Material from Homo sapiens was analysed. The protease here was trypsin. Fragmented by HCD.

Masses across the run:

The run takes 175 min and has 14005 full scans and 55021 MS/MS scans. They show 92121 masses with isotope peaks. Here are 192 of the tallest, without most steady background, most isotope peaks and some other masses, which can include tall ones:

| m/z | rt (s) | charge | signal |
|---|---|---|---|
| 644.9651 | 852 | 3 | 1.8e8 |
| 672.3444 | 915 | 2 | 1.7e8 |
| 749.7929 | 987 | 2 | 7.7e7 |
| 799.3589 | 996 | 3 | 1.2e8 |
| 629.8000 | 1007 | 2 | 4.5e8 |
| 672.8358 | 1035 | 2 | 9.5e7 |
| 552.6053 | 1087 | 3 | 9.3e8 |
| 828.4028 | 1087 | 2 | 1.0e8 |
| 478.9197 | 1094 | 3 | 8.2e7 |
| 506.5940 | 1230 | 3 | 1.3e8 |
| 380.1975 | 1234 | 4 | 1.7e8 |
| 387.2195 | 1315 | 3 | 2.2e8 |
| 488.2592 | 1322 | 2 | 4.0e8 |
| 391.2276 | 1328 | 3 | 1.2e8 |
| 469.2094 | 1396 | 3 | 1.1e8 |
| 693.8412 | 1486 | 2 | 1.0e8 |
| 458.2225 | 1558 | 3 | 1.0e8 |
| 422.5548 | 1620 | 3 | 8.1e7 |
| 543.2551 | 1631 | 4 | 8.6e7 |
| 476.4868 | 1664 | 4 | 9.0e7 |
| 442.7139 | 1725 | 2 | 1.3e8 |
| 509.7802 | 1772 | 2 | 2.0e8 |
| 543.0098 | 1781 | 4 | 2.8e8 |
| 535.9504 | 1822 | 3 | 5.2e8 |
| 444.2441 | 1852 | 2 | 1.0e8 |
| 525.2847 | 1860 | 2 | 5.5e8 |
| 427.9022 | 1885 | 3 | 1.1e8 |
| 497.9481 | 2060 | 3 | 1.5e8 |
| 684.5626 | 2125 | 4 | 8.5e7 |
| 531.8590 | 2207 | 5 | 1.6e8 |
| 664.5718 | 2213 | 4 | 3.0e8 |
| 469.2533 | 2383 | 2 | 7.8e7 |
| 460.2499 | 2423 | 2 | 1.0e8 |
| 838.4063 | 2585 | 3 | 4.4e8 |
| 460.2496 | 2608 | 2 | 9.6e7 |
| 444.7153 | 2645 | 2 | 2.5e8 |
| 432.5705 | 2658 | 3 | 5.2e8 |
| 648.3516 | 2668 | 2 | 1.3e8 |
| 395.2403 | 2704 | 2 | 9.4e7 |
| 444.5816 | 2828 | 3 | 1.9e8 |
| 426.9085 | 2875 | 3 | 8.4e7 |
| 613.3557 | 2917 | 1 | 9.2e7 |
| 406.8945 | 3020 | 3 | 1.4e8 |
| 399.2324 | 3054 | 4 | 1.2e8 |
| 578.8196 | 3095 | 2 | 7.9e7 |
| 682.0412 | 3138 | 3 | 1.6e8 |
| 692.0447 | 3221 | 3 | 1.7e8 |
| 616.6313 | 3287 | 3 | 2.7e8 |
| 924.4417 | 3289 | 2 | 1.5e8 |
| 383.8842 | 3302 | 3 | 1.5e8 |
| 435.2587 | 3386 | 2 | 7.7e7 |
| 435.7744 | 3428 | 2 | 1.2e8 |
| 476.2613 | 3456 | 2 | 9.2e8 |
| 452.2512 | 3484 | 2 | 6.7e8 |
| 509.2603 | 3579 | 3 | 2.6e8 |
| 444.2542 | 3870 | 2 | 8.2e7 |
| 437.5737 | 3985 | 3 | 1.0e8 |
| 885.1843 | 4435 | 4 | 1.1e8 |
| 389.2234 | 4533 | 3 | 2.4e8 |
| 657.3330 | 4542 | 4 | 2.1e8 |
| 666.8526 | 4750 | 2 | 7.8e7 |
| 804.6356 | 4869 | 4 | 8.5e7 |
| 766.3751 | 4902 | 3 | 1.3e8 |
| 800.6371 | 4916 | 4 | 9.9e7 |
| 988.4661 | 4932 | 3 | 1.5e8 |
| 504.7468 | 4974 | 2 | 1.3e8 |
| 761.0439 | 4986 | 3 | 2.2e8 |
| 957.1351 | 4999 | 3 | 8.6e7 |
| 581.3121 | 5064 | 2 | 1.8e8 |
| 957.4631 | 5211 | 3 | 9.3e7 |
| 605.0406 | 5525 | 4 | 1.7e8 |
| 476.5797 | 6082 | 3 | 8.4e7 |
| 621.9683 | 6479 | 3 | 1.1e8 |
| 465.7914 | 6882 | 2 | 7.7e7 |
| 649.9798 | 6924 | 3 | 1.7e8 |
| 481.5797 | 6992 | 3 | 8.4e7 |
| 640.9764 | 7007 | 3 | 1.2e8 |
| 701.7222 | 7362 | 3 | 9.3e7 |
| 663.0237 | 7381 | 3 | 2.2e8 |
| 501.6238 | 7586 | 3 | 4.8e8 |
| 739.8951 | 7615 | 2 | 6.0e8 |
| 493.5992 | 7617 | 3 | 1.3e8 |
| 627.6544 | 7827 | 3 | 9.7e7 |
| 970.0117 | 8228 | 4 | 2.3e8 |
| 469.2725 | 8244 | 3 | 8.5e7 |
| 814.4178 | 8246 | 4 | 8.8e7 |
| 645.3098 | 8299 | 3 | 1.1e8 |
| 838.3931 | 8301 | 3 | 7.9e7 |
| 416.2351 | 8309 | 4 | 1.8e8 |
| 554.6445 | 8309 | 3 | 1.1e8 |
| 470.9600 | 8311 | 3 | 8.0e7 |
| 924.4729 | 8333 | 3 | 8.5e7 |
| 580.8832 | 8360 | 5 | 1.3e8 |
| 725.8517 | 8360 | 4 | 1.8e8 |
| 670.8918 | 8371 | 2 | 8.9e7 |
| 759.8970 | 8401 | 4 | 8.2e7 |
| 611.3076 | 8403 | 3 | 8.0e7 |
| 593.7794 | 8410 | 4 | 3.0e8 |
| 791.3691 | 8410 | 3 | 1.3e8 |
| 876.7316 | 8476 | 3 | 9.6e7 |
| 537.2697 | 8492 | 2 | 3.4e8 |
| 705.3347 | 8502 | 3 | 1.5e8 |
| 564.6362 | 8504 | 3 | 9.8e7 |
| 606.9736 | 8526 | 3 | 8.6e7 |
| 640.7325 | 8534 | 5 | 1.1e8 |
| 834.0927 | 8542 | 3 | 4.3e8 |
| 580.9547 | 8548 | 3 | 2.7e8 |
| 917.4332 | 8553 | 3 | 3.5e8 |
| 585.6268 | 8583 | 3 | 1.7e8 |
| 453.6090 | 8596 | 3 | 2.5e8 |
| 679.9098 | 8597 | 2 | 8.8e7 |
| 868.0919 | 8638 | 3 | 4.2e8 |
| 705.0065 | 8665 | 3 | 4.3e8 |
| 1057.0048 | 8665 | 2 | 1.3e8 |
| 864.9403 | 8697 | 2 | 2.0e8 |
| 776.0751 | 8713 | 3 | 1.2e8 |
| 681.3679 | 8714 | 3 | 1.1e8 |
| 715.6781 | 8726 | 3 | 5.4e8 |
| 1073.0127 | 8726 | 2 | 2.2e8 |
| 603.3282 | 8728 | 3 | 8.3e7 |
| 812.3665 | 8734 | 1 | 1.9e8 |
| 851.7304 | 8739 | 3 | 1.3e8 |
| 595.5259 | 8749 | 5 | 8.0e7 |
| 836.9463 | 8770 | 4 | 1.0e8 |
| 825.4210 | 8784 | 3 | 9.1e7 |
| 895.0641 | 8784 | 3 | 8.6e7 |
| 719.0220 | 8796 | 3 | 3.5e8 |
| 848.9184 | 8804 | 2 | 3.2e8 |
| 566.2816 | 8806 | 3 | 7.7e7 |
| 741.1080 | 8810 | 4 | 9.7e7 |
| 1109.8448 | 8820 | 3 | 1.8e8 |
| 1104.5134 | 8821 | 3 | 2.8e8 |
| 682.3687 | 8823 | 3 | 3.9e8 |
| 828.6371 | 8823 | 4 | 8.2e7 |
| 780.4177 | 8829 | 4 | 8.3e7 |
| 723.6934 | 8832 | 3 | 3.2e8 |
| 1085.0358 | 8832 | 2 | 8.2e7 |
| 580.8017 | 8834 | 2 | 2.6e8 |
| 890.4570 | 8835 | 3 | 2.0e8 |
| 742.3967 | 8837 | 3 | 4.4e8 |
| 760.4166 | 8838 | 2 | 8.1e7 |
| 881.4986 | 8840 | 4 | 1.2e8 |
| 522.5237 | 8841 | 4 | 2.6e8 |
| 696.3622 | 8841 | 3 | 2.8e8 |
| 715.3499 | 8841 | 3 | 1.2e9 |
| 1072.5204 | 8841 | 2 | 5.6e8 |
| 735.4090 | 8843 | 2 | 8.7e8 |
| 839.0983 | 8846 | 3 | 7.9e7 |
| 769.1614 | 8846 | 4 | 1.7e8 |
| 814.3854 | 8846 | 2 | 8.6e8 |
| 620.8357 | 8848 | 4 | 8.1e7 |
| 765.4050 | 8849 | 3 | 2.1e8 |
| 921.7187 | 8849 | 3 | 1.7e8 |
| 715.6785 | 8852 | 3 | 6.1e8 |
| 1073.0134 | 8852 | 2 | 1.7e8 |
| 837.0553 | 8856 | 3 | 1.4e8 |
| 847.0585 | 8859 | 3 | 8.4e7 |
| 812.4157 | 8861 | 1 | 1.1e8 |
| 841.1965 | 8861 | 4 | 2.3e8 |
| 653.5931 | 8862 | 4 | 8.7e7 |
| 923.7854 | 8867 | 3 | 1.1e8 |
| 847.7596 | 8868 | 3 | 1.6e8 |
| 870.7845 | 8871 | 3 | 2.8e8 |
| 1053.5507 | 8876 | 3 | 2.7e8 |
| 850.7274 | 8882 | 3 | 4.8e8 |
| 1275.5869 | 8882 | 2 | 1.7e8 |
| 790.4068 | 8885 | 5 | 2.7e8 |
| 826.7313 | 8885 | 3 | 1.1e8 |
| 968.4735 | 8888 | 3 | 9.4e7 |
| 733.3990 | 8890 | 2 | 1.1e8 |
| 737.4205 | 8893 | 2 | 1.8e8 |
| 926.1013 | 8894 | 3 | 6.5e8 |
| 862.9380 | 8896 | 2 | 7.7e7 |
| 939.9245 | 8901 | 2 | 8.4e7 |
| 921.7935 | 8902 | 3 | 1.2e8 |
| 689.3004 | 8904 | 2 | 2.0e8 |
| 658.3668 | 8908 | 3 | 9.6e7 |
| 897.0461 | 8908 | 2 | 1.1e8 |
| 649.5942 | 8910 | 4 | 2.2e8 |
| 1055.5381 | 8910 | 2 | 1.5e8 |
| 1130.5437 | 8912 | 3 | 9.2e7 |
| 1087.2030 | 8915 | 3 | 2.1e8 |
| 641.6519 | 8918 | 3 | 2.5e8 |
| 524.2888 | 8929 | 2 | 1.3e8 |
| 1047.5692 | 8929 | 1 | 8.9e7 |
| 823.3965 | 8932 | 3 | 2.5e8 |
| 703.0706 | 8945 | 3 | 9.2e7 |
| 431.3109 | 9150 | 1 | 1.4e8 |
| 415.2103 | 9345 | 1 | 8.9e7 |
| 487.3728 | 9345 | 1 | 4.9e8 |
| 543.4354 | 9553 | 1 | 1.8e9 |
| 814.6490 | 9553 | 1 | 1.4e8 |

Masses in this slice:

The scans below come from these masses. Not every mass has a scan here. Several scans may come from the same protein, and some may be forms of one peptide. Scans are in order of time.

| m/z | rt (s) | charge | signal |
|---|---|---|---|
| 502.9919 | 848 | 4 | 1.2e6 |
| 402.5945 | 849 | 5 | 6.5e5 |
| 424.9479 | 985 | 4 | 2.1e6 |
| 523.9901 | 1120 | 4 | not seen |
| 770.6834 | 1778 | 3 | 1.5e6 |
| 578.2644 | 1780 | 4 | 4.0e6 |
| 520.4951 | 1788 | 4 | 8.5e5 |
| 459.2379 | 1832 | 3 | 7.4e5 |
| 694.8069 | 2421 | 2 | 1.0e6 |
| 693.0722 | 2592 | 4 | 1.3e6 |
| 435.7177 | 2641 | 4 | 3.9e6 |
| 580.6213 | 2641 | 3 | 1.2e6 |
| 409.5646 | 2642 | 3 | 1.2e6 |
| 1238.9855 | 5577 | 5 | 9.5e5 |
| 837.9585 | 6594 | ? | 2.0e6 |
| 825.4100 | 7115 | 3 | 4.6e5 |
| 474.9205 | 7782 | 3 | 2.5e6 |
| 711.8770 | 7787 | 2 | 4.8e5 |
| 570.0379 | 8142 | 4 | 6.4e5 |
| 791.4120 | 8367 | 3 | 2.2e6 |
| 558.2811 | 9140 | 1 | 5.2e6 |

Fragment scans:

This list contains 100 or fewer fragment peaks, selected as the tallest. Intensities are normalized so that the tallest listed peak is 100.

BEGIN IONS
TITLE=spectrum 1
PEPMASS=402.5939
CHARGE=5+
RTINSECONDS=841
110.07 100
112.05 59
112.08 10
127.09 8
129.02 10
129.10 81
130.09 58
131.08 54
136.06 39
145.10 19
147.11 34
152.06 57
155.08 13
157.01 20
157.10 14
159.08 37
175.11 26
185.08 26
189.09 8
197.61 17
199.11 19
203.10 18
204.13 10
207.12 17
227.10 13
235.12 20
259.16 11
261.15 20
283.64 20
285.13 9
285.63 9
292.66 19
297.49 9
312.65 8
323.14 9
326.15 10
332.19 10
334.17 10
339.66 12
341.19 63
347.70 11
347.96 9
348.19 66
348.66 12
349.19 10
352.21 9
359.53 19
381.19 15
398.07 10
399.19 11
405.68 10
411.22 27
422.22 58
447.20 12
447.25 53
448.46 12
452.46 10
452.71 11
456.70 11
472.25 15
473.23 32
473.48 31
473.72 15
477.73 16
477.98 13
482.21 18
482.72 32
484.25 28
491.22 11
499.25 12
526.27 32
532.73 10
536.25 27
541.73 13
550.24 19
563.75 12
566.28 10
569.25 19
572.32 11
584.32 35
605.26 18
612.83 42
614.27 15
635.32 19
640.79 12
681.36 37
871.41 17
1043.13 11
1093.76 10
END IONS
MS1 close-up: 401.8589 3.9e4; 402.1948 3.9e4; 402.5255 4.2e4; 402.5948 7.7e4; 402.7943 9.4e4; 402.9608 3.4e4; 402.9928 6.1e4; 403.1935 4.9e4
Top hit: TTAN(+0.98)RNHTDSAGTPHVSGGK (0.45) / TTANRN(+0.98)HTDSAGTPHVSGGK (0.40)
Source protein: Sickle tail protein homolog (KIAA1217, Q5T5P2)
Labelled peaks under the best match: y1 at 147.11, y2 at 204.13, y3 at 261.15, y3²⁺ at 131.08, y4 at 348.19, y5 at 447.25, y6 at 584.32, y6²⁺ at 292.66, y7 at 681.36, y7²⁺ at 341.19, y11²⁺ at 499.25, b2 at 203.10, b10²⁺ at 550.24, b12²⁺ at 614.27, y1-H2O at 129.10, y1-NH3 at 130.09, y9-H2O²⁺ at 411.22, b10-NH3²⁺ at 541.73, b12-H2O²⁺ at 605.26, a2 at 175.11, precursor-NH3⁵⁺ at 399.19, int(HVSG) at 381.19, Imm-H at 110.07

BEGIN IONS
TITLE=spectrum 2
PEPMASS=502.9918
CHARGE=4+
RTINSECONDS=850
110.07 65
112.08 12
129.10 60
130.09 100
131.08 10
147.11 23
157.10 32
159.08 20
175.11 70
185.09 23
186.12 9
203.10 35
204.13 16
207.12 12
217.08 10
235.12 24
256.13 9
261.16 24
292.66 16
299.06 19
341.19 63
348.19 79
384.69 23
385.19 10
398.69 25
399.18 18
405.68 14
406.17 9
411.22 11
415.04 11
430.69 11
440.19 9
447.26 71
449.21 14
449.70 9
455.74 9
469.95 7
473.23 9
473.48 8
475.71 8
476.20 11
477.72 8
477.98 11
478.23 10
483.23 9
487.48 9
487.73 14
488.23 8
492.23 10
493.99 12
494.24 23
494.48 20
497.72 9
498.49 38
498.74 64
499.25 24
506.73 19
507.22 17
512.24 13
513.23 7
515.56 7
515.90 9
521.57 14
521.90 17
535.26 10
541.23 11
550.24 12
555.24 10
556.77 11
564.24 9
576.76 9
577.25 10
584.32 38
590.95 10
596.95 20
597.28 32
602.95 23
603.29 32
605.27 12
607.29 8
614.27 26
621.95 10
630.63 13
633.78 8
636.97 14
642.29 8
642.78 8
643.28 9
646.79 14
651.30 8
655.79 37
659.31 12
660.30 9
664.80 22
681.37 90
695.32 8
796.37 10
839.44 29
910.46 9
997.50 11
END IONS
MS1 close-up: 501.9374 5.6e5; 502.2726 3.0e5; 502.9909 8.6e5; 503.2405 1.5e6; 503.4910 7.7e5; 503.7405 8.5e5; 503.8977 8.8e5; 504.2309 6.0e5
Top hit: TTANRN(+0.98)HTDSAGTPHVSGGK (0.60) / TTAN(+0.98)RNHTDSAGTPHVSGGK (0.40)
The site of the modification is ambiguous.
Source protein: Sickle tail protein homolog (KIAA1217, Q5T5P2)
Labelled peaks under the best match: y1 at 147.11, y2 at 204.13, y3 at 261.16, y3²⁺ at 131.08, y4 at 348.19, y5 at 447.26, y6 at 584.32, y6²⁺ at 292.66, y7 at 681.37, y7²⁺ at 341.19, y9 at 839.44, y10 at 910.46, y10²⁺ at 455.74, y11 at 997.50, y12²⁺ at 556.77, y13²⁺ at 607.29, y18³⁺ at 602.95, b2 at 203.10, b6 at 659.31, b7 at 796.37, b7²⁺ at 398.69, b9²⁺ at 506.73, b10²⁺ at 550.24, b12²⁺ at 614.27, b13²⁺ at 664.80, b15³⁺ at 521.57, y1-H2O at 129.10, y1-NH3 at 130.09, y2-H2O at 186.12, y9-H2O²⁺ at 411.22, b2-H2O at 185.09, b3-H2O at 256.13, b6-NH3 at 642.29, b9-H2O²⁺ at 497.72, b10-H2O²⁺ at 541.23, b11-H2O²⁺ at 576.76, b11-NH3²⁺ at 577.25, b12-H2O²⁺ at 605.27, b13-H2O²⁺ at 655.79, a2 at 175.11, precursor-H2O⁴⁺ at 498.49, precursor-NH3⁴⁺ at 498.74, int(SA) at 159.08, int(PH-CO) at 207.12, int(TD) at 217.08, int(PH) at 235.12, int(PHVSGG) at 535.26, Imm-H at 110.07, b15³⁺ M+1 at 521.90, y18³⁺ M+1 at 603.29

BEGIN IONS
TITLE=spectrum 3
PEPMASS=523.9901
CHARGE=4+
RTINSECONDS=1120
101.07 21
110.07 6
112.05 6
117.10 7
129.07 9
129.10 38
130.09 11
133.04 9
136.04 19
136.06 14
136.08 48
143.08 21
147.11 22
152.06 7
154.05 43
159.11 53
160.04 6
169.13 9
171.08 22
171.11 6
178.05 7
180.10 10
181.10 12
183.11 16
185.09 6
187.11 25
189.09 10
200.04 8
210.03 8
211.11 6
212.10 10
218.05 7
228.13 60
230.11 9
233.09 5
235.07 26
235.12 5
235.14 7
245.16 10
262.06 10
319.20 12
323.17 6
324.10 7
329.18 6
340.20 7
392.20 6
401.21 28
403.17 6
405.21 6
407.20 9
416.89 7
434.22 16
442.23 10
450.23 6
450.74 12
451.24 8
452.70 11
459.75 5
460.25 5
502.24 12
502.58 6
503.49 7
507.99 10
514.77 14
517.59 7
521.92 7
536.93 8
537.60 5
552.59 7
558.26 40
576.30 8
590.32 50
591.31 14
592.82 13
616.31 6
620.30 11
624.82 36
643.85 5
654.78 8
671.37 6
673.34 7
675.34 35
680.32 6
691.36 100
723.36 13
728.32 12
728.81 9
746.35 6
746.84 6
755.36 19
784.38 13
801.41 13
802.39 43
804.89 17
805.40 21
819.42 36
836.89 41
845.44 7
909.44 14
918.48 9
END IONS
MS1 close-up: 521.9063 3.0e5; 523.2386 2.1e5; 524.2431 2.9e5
Top hit: SM(+15.99)SVYC(+57.02)TPNKPSRTSM(+15.99)SK (0.90)
Source protein: Sarcoplasmic/endoplasmic reticulum calcium ATPase 2 (ATP2A2, P16615)
Labelled peaks: y1 at 147.11, y8 at 909.44, y10²⁺ at 576.30, y11²⁺ at 624.82, y11³⁺ at 416.89, y12²⁺ at 675.34, y13²⁺ at 755.36, y14²⁺ at 836.89, y14³⁺ at 558.26, y16³⁺ at 620.30, y17⁴⁺ at 502.24, b2 at 235.07, y1-H2O at 129.10, y1-NH3 at 130.09, y8-CH4SO at 845.44, y11-CH4SO²⁺ at 592.82, y11-NH3²⁺ at 616.31, y13-CH4SO²⁺ at 723.36, y13-H2O²⁺ at 746.35, y13-NH3²⁺ at 746.84, y14-CH4SO²⁺ at 804.89, b2-CH4SO at 171.08, b4-H2O at 403.17, precursor-CH4SO⁴⁺ at 507.99, int(PNK) at 340.20, Imm-C(cam) at 133.04, Imm-Y at 136.08, y14-CH4SO²⁺ M+1 at 805.40

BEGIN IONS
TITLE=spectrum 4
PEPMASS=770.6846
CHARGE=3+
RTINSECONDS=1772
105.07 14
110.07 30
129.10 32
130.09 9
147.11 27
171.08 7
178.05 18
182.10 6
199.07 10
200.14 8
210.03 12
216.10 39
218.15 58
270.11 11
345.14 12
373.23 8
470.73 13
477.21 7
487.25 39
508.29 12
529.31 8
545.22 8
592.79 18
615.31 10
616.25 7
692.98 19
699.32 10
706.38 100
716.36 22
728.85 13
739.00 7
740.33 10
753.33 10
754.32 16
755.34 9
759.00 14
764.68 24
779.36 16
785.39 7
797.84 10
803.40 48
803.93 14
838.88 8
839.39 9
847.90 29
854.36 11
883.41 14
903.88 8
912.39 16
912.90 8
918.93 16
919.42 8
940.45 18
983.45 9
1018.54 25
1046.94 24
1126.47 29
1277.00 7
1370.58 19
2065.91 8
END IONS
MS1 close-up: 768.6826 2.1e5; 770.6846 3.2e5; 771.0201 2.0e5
Top hit: SQEEAAHTSGQPFHSTGAPGDAK (0.99)
Source protein: Sickle tail protein homolog (KIAA1217, Q5T5P2)
Labelled peaks: y1 at 147.11, y2 at 218.15, y5 at 487.25, y7 at 615.31, y8 at 716.36, y9 at 803.40, y10 at 940.45, y10²⁺ at 470.73, y12²⁺ at 592.79, y15²⁺ at 728.85, y16²⁺ at 779.36, y17²⁺ at 847.90, y18²⁺ at 883.41, y19²⁺ at 918.93, y20²⁺ at 983.45, b2 at 216.10, b3 at 345.14, b5 at 545.22, b6 at 616.25, b7 at 753.33, b8 at 854.36, b11 at 1126.47, b13 at 1370.58, b14²⁺ at 754.32, b15²⁺ at 797.84, b18²⁺ at 912.39, b21²⁺ at 1046.94, y1-H2O at 129.10, y1-NH3 at 130.09, y2-H2O at 200.14, y9-H2O at 785.39, y17-H2O²⁺ at 838.88, y17-NH3²⁺ at 839.39, b2-NH3 at 199.07, b18-NH3²⁺ at 903.88, precursor-H2O³⁺ at 764.68, int(PGD) at 270.11, Imm-H at 110.07

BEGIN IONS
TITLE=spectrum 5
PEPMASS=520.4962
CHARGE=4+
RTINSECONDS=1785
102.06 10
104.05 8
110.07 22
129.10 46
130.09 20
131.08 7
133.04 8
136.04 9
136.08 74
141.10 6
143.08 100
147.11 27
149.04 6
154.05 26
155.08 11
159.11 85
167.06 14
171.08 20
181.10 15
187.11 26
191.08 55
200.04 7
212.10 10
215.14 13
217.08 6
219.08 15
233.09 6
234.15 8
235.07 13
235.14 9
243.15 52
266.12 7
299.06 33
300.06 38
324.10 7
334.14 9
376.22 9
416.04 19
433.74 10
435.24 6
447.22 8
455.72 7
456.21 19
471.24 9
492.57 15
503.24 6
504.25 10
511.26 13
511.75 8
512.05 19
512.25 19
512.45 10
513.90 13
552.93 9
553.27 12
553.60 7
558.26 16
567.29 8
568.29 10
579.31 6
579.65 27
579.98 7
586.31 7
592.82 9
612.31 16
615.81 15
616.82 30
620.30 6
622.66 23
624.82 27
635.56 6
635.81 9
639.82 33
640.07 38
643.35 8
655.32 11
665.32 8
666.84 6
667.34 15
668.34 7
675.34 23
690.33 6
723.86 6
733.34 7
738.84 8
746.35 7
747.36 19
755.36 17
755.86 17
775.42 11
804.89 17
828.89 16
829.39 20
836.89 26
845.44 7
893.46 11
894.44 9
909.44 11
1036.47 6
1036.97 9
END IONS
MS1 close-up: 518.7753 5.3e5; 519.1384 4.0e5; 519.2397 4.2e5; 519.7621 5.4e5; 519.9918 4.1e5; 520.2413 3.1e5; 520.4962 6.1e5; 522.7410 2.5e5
Top hit: SMSVYC(+57.02)TPNKPSRTSM(+15.99)SK at M+2 (0.30) / SMSVYC(+57.02)TP(+15.99)NKPSRTSMSK at M+2 (0.25) / SM(+15.99)SVYC(+57.02)TPNKPSRTSMSK at M+2 (0.20) / SMSVYC(+57.02)TPNKP(+15.99)SRTSMSK at M+2 (0.10)
The site of the modification is ambiguous.
Source protein: Sarcoplasmic/endoplasmic reticulum calcium ATPase 2 (ATP2A2, P16615)
Labelled peaks under the best match: y1 at 147.11, y2 at 234.15, y8 at 909.44, y11²⁺ at 624.82, y12²⁺ at 675.34, y13²⁺ at 755.36, y14²⁺ at 836.89, y14³⁺ at 558.26, y16³⁺ at 620.30, b2 at 219.08, y1-H2O at 129.10, y1-NH3 at 130.09, y8-CH4SO at 845.44, y10-H2O²⁺ at 567.29, y11-CH4SO²⁺ at 592.82, y12-CH4SO²⁺ at 643.35, y14-CH4SO²⁺ at 804.89, a2 at 191.08, Imm-M at 104.05, Imm-C(cam) at 133.04, Imm-Y at 136.08, y13²⁺ M+1 at 755.86

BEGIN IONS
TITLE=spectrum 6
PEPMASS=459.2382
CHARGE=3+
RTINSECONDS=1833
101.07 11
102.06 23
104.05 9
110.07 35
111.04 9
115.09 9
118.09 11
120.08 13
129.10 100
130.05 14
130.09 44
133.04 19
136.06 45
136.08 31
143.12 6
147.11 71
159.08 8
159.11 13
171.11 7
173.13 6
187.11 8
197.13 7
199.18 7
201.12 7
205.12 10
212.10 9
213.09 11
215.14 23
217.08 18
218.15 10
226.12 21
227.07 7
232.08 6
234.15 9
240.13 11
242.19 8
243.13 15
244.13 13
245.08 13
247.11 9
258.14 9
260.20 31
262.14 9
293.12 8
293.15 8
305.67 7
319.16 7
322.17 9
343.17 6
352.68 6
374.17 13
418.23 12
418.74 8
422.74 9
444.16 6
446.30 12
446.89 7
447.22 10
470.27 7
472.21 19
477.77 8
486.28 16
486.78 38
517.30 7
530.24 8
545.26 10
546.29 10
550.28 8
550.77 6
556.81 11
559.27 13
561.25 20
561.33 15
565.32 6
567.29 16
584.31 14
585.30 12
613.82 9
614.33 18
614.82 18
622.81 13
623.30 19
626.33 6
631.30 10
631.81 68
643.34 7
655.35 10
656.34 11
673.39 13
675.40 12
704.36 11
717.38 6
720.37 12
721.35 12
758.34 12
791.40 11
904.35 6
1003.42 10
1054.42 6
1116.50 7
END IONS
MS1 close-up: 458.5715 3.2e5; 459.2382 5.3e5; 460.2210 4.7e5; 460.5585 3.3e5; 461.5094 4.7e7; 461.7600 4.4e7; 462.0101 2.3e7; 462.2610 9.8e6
Top hit: IERANAC(+57.02)N(+0.98)SVIK (0.95)
Source protein: Sarcoplasmic/endoplasmic reticulum calcium ATPase 2 (ATP2A2, P16615)
Labelled peaks: y1 at 147.11, y2 at 260.20, y4 at 446.30, y5 at 561.33, y6 at 721.35, y10²⁺ at 567.29, y11²⁺ at 631.81, b2 at 243.13, b4 at 470.27, b5 at 584.31, b6 at 655.35, b10 at 1116.50, y1-H2O at 129.10, y1-NH3 at 130.09, y2-H2O at 242.19, y11-H2O²⁺ at 622.81, y11-NH3²⁺ at 623.30, a2 at 215.14, Imm-E at 102.06, Imm-C(cam) at 133.04

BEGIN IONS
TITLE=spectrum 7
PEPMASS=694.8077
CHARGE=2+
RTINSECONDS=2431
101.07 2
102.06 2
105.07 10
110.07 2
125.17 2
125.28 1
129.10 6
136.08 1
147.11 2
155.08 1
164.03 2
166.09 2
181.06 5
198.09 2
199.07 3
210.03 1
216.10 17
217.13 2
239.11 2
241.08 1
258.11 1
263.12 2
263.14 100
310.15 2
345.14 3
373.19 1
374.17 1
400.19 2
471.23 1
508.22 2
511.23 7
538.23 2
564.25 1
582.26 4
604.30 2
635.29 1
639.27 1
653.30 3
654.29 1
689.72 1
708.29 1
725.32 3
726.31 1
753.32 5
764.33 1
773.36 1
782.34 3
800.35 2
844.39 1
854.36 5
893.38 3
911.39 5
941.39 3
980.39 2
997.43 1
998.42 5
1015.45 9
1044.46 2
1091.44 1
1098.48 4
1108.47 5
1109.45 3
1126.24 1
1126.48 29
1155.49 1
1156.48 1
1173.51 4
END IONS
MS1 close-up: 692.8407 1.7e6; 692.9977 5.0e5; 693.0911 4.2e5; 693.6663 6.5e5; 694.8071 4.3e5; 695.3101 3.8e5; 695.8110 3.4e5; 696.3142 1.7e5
Compared with scan 4, this peptide measures about 921.43 Da lighter. The peaks in common include that scan's b2, b3, b7, b8 and b11.
Top hit: SQEEAAHTSGQPF (0.99)
Source protein: Sickle tail protein homolog (KIAA1217, Q5T5P2)
Labelled peaks: y1 at 166.09, y2 at 263.14, y7 at 773.36, y8 at 844.39, y10 at 1044.46, y11 at 1173.51, b2 at 216.10, b3 at 345.14, b7 at 753.32, b8 at 854.36, b9 at 941.39, b10 at 998.42, b11 at 1126.48, y3-H2O at 373.19, y3-NH3 at 374.17, y11-H2O at 1155.49, y11-NH3 at 1156.48, b2-H2O at 198.09, b2-NH3 at 199.07, b10-H2O at 980.39, b11-H2O at 1108.47, b11-NH3 at 1109.45, a7 at 725.32, a11 at 1098.48, int(HT) at 239.11, int(QE) at 258.11, int(AHT) at 310.15, Imm-Q at 101.07, Imm-E at 102.06, Imm-H at 110.07

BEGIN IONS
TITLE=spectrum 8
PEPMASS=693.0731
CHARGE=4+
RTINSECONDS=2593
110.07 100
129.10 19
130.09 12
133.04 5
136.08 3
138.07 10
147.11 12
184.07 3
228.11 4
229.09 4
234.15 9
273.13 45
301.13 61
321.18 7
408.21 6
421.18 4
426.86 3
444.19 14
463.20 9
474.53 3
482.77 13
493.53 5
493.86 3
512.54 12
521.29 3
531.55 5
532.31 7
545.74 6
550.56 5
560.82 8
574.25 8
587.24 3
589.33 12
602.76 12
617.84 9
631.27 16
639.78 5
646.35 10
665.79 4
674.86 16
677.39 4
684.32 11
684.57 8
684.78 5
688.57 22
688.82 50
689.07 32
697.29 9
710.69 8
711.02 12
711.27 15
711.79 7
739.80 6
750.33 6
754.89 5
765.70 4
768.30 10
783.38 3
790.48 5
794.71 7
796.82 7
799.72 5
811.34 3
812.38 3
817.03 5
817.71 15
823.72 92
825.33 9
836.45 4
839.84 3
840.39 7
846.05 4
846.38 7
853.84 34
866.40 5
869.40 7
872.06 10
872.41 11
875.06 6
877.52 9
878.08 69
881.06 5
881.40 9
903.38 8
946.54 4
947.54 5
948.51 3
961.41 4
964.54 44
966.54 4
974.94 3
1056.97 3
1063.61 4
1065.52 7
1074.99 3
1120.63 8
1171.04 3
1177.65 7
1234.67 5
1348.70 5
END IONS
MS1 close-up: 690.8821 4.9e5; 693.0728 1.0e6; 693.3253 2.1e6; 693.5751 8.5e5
Top hit: HYSSSRSGGGGGGGGC(+57.02)GGGGGVSSLRISSSK (0.99)
Source protein: Keratin, type I cytoskeletal 10 (KRT10, P13645) (or a close relative), a common contaminant
Labelled peaks: y1 at 147.11, y2 at 234.15, y3 at 321.18, y4 at 408.21, y5 at 521.29, y6 at 677.39, y7 at 790.48, y8 at 877.52, y9 at 964.54, y9²⁺ at 482.77, y10 at 1063.61, y10²⁺ at 532.31, y11 at 1120.63, y11²⁺ at 560.82, y12 at 1177.65, y12²⁺ at 589.33, y13 at 1234.67, y13²⁺ at 617.84, y14²⁺ at 646.35, y15 at 1348.70, y15²⁺ at 674.86, y16²⁺ at 754.89, y17²⁺ at 783.38, y27³⁺ at 765.70, y28³⁺ at 794.71, y29³⁺ at 823.72, y30³⁺ at 878.08, b2 at 301.13, b12²⁺ at 545.74, b13²⁺ at 574.25, b14²⁺ at 602.76, b15²⁺ at 631.27, b15³⁺ at 421.18, b16²⁺ at 711.27, b16³⁺ at 474.53, b17²⁺ at 739.80, b17³⁺ at 493.53, b18²⁺ at 768.30, b18³⁺ at 512.54, b19²⁺ at 796.82, b19³⁺ at 531.55, b20²⁺ at 825.33, b20³⁺ at 550.56, b21²⁺ at 853.84, b22²⁺ at 903.38, b26³⁺ at 750.33, b28³⁺ at 817.03, b29³⁺ at 846.05, b30³⁺ at 875.06, y1-H2O at 129.10, y1-NH3 at 130.09, y9-H2O at 946.54, b4-H2O²⁺ at 229.09, a2 at 273.13, precursor-H2O⁴⁺ at 688.57, precursor-NH3⁴⁺ at 688.82, Imm-H at 110.07, Imm-C(cam) at 133.04, Imm-Y at 136.08, precursor-NH3⁴⁺ M+1 at 689.07, b29³⁺ M+1 at 846.38, y9-H2O M+1 at 947.54

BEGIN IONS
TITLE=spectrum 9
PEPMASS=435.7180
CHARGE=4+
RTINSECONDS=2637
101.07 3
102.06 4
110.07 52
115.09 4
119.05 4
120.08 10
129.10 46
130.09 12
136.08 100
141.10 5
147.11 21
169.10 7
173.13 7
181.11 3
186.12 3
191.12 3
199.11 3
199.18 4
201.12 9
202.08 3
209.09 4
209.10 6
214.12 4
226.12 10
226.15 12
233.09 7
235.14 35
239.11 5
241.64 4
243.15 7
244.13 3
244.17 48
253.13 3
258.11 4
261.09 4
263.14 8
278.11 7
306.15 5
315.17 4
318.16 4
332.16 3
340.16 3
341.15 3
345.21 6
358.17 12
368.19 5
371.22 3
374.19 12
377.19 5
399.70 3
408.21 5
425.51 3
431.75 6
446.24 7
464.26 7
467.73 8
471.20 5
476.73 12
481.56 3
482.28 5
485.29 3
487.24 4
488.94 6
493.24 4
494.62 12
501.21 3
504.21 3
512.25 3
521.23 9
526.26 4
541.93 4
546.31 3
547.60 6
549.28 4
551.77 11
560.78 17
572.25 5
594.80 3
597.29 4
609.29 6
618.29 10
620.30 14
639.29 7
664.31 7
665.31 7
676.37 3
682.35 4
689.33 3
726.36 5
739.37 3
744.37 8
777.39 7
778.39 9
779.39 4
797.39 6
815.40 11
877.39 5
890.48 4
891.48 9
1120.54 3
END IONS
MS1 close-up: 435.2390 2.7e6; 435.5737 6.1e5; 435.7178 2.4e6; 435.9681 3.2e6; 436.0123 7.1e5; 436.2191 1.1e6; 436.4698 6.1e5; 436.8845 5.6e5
Top hit: VYNKDPAHAFN(+0.98)HTPK (0.99)
Source protein: Sickle tail protein homolog (KIAA1217, Q5T5P2)
Labelled peaks: y1 at 147.11, y2 at 244.17, y3 at 345.21, y4 at 482.28, y4²⁺ at 241.64, y5 at 597.29, y6 at 744.37, y7 at 815.40, y7²⁺ at 408.21, y8²⁺ at 476.73, y8³⁺ at 318.16, y9²⁺ at 512.25, y10²⁺ at 560.78, y10³⁺ at 374.19, y11²⁺ at 618.29, y12²⁺ at 682.35, y13²⁺ at 739.37, y13³⁺ at 493.24, y14³⁺ at 547.60, b2 at 263.14, b5 at 620.30, y1-H2O at 129.10, y1-NH3 at 130.09, y2-H2O at 226.15, y4-H2O at 464.26, y6-H2O at 726.36, y7-H2O at 797.39, y8-H2O²⁺ at 467.73, y10-H2O²⁺ at 551.77, y11-H2O²⁺ at 609.29, a2 at 235.14, int(PA-CO) at 141.10, int(PA) at 169.10, int(AH-CO) at 181.11, int(TP) at 199.11, int(AH) at 209.10, int(HT) at 239.11, int(NK) at 243.15, int(KD) at 244.13, int(YN) at 278.11, int(PAH) at 306.15, int(NKD) at 358.17, int(PAHA) at 377.19, int(HAFN(+0.98)) at 471.20, int(FN(+0.98)HT) at 501.21, int(YNKD) at 521.23, int(PAHAFN(+0.98)) at 639.29, Imm-H at 110.07, Imm-F at 120.08, Imm-Y at 136.08

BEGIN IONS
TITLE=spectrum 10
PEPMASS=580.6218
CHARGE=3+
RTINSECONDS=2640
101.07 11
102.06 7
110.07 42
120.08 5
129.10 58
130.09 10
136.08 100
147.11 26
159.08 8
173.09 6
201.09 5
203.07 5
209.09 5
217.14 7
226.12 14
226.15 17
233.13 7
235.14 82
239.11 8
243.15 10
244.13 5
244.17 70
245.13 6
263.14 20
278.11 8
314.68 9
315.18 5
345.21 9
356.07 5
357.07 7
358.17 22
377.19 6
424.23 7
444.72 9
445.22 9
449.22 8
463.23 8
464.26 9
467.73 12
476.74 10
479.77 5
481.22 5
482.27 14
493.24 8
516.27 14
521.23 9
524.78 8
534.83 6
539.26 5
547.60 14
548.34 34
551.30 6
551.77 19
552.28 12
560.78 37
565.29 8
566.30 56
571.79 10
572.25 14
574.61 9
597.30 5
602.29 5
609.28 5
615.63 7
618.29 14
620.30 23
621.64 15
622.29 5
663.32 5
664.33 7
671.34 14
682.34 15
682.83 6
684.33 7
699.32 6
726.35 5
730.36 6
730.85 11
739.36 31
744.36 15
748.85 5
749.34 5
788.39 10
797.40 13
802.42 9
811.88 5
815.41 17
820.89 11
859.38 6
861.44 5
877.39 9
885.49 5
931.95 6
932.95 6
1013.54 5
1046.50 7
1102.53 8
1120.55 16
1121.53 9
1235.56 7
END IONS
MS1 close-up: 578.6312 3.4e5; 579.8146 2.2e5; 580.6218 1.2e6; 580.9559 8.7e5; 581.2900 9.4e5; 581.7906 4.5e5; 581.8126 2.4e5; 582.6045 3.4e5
Same neutral mass as scan 9, in a different charge state and at about the same time. The peaks in common include scan 9's y7, y8²⁺, y10²⁺, y11²⁺, y12²⁺, y13²⁺, y13³⁺ and y14³⁺.
Top hit: VYNKDPAHAFN(+0.98)HTPK (0.99)
Source protein: Sickle tail protein homolog (KIAA1217, Q5T5P2)
Labelled peaks: y1 at 147.11, y2 at 244.17, y3 at 345.21, y4 at 482.27, y5 at 597.30, y6 at 744.36, y7 at 815.41, y8²⁺ at 476.74, y10 at 1120.55, y10²⁺ at 560.78, y11²⁺ at 618.29, y12²⁺ at 682.34, y13²⁺ at 739.36, y13³⁺ at 493.24, y14²⁺ at 820.89, y14³⁺ at 547.60, b2 at 263.14, b3 at 377.19, b5 at 620.30, b7 at 788.39, b8²⁺ at 463.23, b13²⁺ at 748.85, y1-H2O at 129.10, y1-NH3 at 130.09, y2-H2O at 226.15, y4-H2O at 464.26, y7-H2O at 797.40, y8-H2O²⁺ at 467.73, y10-H2O²⁺ at 551.77, y13-H2O²⁺ at 730.36, y13-NH3²⁺ at 730.85, y14-H2O²⁺ at 811.88, b2-H2O at 245.13, b5-H2O at 602.29, a2 at 235.14, precursor-H2O³⁺ at 574.61, int(HT) at 239.11, int(NK) at 243.15, int(KD) at 244.13, int(YN) at 278.11, int(NKD) at 358.17, int(YNKD) at 521.23, Imm-H at 110.07, Imm-F at 120.08, Imm-Y at 136.08

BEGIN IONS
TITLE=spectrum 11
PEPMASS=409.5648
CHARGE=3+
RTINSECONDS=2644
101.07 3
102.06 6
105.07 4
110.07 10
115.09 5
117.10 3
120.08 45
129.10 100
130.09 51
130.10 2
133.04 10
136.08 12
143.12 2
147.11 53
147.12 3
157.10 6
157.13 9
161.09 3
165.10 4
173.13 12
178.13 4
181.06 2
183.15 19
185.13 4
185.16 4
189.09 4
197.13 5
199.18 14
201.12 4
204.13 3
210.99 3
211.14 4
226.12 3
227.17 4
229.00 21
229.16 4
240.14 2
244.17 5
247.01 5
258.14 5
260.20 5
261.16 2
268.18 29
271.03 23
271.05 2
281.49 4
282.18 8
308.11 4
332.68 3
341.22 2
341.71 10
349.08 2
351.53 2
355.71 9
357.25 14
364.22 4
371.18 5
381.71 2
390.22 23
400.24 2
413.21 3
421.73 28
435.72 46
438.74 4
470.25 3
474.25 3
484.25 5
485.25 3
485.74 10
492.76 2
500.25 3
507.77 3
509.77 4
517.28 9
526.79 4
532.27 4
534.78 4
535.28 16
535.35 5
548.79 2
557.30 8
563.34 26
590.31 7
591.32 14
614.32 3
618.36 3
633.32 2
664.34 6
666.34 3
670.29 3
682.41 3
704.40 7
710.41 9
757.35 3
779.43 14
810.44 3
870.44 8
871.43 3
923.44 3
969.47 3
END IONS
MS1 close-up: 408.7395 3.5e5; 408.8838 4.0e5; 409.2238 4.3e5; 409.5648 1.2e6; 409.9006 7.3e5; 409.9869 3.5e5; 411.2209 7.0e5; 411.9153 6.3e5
Top hit: LVRGHFC(+57.02)PIK (0.99)
Source protein: Rho guanine nucleotide exchange factor TIAM2 (TIAM2, Q8IVF5)
Labelled peaks: y1 at 147.11, y2 at 260.20, y3 at 357.25, y4 at 517.28, y5 at 664.34, y5²⁺ at 332.68, y8²⁺ at 507.77, y9²⁺ at 557.30, b5 at 563.34, b5²⁺ at 282.18, b6 at 710.41, b6²⁺ at 355.71, b7 at 870.44, b7²⁺ at 435.72, b8²⁺ at 484.25, y1-H2O at 129.10, y1-NH3 at 130.09, y4-NH3 at 500.25, y9-NH3²⁺ at 548.79, a2 at 185.16, a5 at 535.35, a6 at 682.41, int(C(+57.02)PI) at 371.18, Imm-H at 110.07, Imm-F at 120.08, Imm-C(cam) at 133.04

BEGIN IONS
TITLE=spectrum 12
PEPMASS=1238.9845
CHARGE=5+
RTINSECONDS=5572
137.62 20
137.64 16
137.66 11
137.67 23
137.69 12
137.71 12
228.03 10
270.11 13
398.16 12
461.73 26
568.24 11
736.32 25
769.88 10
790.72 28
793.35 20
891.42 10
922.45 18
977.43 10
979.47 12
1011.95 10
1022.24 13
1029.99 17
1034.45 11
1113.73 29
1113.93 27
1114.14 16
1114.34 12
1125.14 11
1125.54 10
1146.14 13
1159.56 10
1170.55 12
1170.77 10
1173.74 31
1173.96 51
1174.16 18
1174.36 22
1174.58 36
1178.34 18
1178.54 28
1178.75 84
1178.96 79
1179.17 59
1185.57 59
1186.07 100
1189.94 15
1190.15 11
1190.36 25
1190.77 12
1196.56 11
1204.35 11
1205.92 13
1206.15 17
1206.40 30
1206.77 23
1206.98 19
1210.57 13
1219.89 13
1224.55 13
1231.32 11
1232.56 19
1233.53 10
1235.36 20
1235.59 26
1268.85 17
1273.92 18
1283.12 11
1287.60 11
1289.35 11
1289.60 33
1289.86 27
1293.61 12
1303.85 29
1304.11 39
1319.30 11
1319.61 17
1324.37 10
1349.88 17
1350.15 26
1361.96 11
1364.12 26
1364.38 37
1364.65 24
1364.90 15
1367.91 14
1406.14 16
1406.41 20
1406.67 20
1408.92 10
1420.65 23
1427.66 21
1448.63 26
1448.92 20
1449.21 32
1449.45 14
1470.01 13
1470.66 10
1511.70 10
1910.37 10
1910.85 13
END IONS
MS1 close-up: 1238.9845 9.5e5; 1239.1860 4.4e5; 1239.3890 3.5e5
Top hit: none found

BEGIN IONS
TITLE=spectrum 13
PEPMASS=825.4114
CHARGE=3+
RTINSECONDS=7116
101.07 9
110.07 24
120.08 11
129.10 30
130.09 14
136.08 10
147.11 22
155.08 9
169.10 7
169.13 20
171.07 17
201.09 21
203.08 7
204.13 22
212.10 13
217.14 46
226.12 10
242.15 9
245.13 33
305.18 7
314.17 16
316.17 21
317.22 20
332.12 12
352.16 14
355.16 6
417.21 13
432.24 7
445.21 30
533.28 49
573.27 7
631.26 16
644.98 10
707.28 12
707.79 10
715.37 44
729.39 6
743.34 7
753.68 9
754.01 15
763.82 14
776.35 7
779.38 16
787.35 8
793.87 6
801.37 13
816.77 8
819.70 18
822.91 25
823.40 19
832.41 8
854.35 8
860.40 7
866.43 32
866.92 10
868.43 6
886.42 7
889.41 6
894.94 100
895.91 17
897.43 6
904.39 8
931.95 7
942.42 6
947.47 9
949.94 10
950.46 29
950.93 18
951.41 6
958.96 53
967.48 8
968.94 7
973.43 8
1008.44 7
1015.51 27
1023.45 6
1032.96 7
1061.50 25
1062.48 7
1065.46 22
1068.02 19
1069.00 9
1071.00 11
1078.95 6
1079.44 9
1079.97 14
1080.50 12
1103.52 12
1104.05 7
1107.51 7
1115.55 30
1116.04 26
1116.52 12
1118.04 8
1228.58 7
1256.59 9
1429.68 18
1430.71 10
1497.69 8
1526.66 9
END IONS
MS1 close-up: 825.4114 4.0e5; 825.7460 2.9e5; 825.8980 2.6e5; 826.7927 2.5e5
Top hit: IMAELQGSSGAPQTSRMPVPMSAK (0.99)
Source protein: a variant or close relative of Sickle tail protein homolog (KIAA1217, Q5T5P2)
Labelled peaks: y1 at 147.11, y3 at 305.18, y5 at 533.28, y7 at 729.39, y13²⁺ at 715.37, y16²⁺ at 822.91, y17²⁺ at 866.43, y18²⁺ at 894.94, y19²⁺ at 958.96, y20²⁺ at 1015.51, y22²⁺ at 1115.55, b2 at 245.13, b3 at 316.17, b4 at 445.21, y1-H2O at 129.10, y1-NH3 at 130.09, y18-NH3²⁺ at 886.42, y19-NH3²⁺ at 950.46, a2 at 217.14, a4 at 417.21, int(GAP) at 226.12, int(AEL) at 314.17, int(MAE) at 332.12, Imm-Q at 101.07

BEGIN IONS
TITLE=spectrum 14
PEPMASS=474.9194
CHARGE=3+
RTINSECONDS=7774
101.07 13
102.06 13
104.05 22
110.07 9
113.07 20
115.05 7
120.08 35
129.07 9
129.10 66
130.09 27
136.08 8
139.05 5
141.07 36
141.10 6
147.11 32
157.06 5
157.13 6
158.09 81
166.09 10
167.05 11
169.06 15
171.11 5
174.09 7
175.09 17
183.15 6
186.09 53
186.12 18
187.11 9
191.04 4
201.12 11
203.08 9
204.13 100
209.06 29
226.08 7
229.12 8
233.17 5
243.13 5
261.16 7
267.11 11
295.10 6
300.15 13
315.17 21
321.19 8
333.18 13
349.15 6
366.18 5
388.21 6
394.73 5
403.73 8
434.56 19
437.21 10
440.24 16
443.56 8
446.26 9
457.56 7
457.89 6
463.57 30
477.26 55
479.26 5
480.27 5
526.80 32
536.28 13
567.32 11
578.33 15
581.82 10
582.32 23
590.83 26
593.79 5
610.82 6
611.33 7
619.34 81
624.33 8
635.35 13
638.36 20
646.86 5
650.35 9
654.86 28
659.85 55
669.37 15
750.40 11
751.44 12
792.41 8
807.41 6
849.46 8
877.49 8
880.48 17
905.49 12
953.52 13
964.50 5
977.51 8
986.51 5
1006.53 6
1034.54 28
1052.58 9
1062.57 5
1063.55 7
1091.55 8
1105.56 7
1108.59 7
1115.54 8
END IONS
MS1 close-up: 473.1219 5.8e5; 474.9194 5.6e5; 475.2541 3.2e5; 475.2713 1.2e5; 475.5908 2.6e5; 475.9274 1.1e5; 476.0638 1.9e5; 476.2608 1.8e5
Top hit: NAGQVFRGFLEGK (0.99)
Source protein: Synaptojanin-1 (SYNJ1, O43426)
Labelled peaks: y1 at 147.11, y2 at 204.13, y3 at 333.18, y4 at 446.26, y6 at 650.35, y7²⁺ at 403.73, y8 at 953.52, y8²⁺ at 477.26, y9²⁺ at 526.80, y10²⁺ at 590.83, y11²⁺ at 619.34, y12²⁺ at 654.86, b2 at 186.09, y1-H2O at 129.10, y1-NH3 at 130.09, y2-H2O at 186.12, y2-NH3 at 187.11, y3-H2O at 315.17, y10-H2O²⁺ at 581.82, y10-NH3²⁺ at 582.32, y11-NH3²⁺ at 610.82, b2-NH3 at 169.06, b3-NH3 at 226.08, a2 at 158.09, int(AG) at 129.07, int(LE) at 243.13, int(LEG) at 300.15, Imm-Q at 101.07, Imm-E at 102.06, Imm-F at 120.08, y11-NH3²⁺ M+1 at 611.33

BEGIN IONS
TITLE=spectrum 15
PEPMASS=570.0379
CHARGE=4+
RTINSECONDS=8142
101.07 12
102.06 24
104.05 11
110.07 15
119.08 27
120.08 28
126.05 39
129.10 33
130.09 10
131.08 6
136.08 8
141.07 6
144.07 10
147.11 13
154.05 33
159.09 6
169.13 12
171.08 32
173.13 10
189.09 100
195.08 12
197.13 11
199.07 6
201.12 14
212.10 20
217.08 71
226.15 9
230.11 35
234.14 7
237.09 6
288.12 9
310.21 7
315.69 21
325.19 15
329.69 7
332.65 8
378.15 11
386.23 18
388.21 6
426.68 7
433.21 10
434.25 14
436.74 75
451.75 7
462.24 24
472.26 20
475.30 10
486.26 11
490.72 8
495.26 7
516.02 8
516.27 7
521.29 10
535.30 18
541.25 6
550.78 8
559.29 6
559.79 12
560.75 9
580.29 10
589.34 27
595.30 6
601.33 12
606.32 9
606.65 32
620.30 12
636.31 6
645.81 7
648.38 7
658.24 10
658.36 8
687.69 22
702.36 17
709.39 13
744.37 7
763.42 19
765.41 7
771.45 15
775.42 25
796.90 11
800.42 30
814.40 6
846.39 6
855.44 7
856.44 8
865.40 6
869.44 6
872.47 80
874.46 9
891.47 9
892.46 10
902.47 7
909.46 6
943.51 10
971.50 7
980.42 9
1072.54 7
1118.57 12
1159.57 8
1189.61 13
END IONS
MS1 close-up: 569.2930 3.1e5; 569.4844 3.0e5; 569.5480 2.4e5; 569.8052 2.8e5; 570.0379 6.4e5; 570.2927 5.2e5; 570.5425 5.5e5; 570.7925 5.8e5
Top hit: SEPNLHPVLMSEAPWNTRAK (0.90)
Source protein: Actin-like protein 6B (ACTL6B, O94805)
Labelled peaks: y1 at 147.11, y4 at 475.30, y5 at 589.34, y6 at 775.42, y6²⁺ at 388.21, y7 at 872.47, y7²⁺ at 436.74, y8 at 943.51, y8²⁺ at 472.26, y9 at 1072.54, y10 at 1159.57, y10²⁺ at 580.29, y11²⁺ at 645.81, y12²⁺ at 702.36, y14²⁺ at 800.42, y18³⁺ at 687.69, y18⁴⁺ at 516.02, b2 at 217.08, b10 at 1118.57, b10²⁺ at 559.79, y1-H2O at 129.10, y1-NH3 at 130.09, y2-NH3 at 201.12, y7-NH3 at 855.44, b2-H2O at 199.07, b10-H2O²⁺ at 550.78, a2 at 189.09, int(PV-CO) at 169.13, int(PV) at 197.13, int(PN) at 212.10, int(SEA) at 288.12, int(PVL) at 310.21, int(PNL) at 325.19, int(PNLH) at 462.24, int(PNLHP) at 559.29, int(PNLHPV) at 658.36, Imm-E at 102.06, Imm-M at 104.05, Imm-H at 110.07, Imm-W at 159.09, y18⁴⁺ M+1 at 516.27

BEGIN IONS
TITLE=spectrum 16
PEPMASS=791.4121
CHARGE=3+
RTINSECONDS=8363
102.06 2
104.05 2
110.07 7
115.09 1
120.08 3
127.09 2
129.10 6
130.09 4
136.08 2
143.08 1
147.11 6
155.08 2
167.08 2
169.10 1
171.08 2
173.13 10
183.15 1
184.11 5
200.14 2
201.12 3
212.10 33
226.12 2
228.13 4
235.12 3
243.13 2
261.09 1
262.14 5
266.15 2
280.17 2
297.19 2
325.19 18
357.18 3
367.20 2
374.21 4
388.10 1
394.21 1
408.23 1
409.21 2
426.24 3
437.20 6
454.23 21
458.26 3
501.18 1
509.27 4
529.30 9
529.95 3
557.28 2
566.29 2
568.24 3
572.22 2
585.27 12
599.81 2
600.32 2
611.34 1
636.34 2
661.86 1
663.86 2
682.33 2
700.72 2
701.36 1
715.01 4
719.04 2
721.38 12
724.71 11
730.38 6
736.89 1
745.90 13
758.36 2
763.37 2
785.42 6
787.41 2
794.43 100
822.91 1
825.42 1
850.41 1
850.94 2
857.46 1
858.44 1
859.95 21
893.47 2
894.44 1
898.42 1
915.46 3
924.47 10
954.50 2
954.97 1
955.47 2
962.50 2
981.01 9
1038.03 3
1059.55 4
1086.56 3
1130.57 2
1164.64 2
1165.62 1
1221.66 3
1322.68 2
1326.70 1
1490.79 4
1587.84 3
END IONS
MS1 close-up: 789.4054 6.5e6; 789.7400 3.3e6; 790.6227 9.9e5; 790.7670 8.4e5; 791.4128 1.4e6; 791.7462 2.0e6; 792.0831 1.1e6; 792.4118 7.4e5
Top hit: SIPNLEMPPATGPLPRGDAPVDK (0.99)
Source protein: Sickle tail protein homolog (KIAA1217, Q5T5P2)
Labelled peaks: y1 at 147.11, y2 at 262.14, y4 at 458.26, y5 at 529.30, y8 at 857.46, y9 at 954.50, y11 at 1164.64, y12 at 1221.66, y12²⁺ at 611.34, y13²⁺ at 661.86, y15 at 1490.79, y15²⁺ at 745.90, y16 at 1587.84, y16²⁺ at 794.43, y17²⁺ at 859.95, y18²⁺ at 924.47, y19²⁺ at 981.01, y20²⁺ at 1038.03, y21²⁺ at 1086.56, y21³⁺ at 724.71, b2 at 201.12, y1-H2O at 129.10, y1-NH3 at 130.09, y15-H2O²⁺ at 736.89, y17-H2O²⁺ at 850.94, y18-H2O²⁺ at 915.46, b3-H2O at 280.17, b4-H2O at 394.21, b6-H2O at 636.34, a2 at 173.13, int(GP-CO) at 127.09, int(GP) at 155.08, int(PA) at 169.10, int(PN-CO) at 184.11, int(NL-CO) at 200.14, int(PN) at 212.10, int(NL) at 228.13, int(LE) at 243.13, int(EM) at 261.09, int(PPA) at 266.15, int(IPN) at 325.19, int(NLE) at 357.18, int(PPAT) at 367.20, int(PNLE) at 454.23, int(PNLEM) at 585.27, Imm-E at 102.06, Imm-M at 104.05

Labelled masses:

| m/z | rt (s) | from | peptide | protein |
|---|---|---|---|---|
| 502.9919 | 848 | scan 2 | TTANRN(+0.98)HTDSAGTPHVSGGK (site uncertain) | KIAA1217 |
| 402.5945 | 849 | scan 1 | TTAN(+0.98)RNHTDSAGTPHVSGGK (uncertain) | KIAA1217 |
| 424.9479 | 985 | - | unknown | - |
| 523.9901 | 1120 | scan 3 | SM(+15.99)SVYC(+57.02)TPNKPSRTSM(+15.99)SK | ATP2A2 |
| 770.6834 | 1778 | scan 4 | SQEEAAHTSGQPFHSTGAPGDAK | KIAA1217 |
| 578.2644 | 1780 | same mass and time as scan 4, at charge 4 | SQEEAAHTSGQPFHSTGAPGDAK | KIAA1217 |
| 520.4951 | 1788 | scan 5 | SMSVYC(+57.02)TPNKPSRTSM(+15.99)SK at M+2 (site uncertain) | ATP2A2 |
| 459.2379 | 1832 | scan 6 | IERANAC(+57.02)N(+0.98)SVIK | ATP2A2 |
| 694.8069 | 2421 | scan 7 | SQEEAAHTSGQPF | KIAA1217 |
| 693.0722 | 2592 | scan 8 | HYSSSRSGGGGGGGGC(+57.02)GGGGGVSSLRISSSK | KRT10 (or a close relative), a contaminant |
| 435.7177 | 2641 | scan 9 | VYNKDPAHAFN(+0.98)HTPK | KIAA1217 |
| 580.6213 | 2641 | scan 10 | VYNKDPAHAFN(+0.98)HTPK | KIAA1217 |
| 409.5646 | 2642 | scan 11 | LVRGHFC(+57.02)PIK | TIAM2 |
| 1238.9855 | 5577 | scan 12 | unknown | - |
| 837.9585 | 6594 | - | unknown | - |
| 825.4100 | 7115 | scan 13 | IMAELQGSSGAPQTSRMPVPMSAK | a variant or close relative of KIAA1217 |
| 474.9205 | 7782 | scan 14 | NAGQVFRGFLEGK | SYNJ1 |
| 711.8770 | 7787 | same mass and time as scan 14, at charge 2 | NAGQVFRGFLEGK | SYNJ1 |
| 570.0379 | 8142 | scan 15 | SEPNLHPVLMSEAPWNTRAK | ACTL6B |
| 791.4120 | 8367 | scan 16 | SIPNLEMPPATGPLPRGDAPVDK | KIAA1217 |
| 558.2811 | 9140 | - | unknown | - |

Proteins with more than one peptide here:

- Scans 1, 2, 4, 7, 9, 10, 13 and 16: 6 peptides of Sickle tail protein homolog (KIAA1217, Q5T5P2) or of its close relatives.
- Scans 3, 5 and 6: 2 peptides of Sarcoplasmic/endoplasmic reticulum calcium ATPase 2 (ATP2A2, P16615). These scans cover residues 465-476 and 493-510 of its 1042 residues.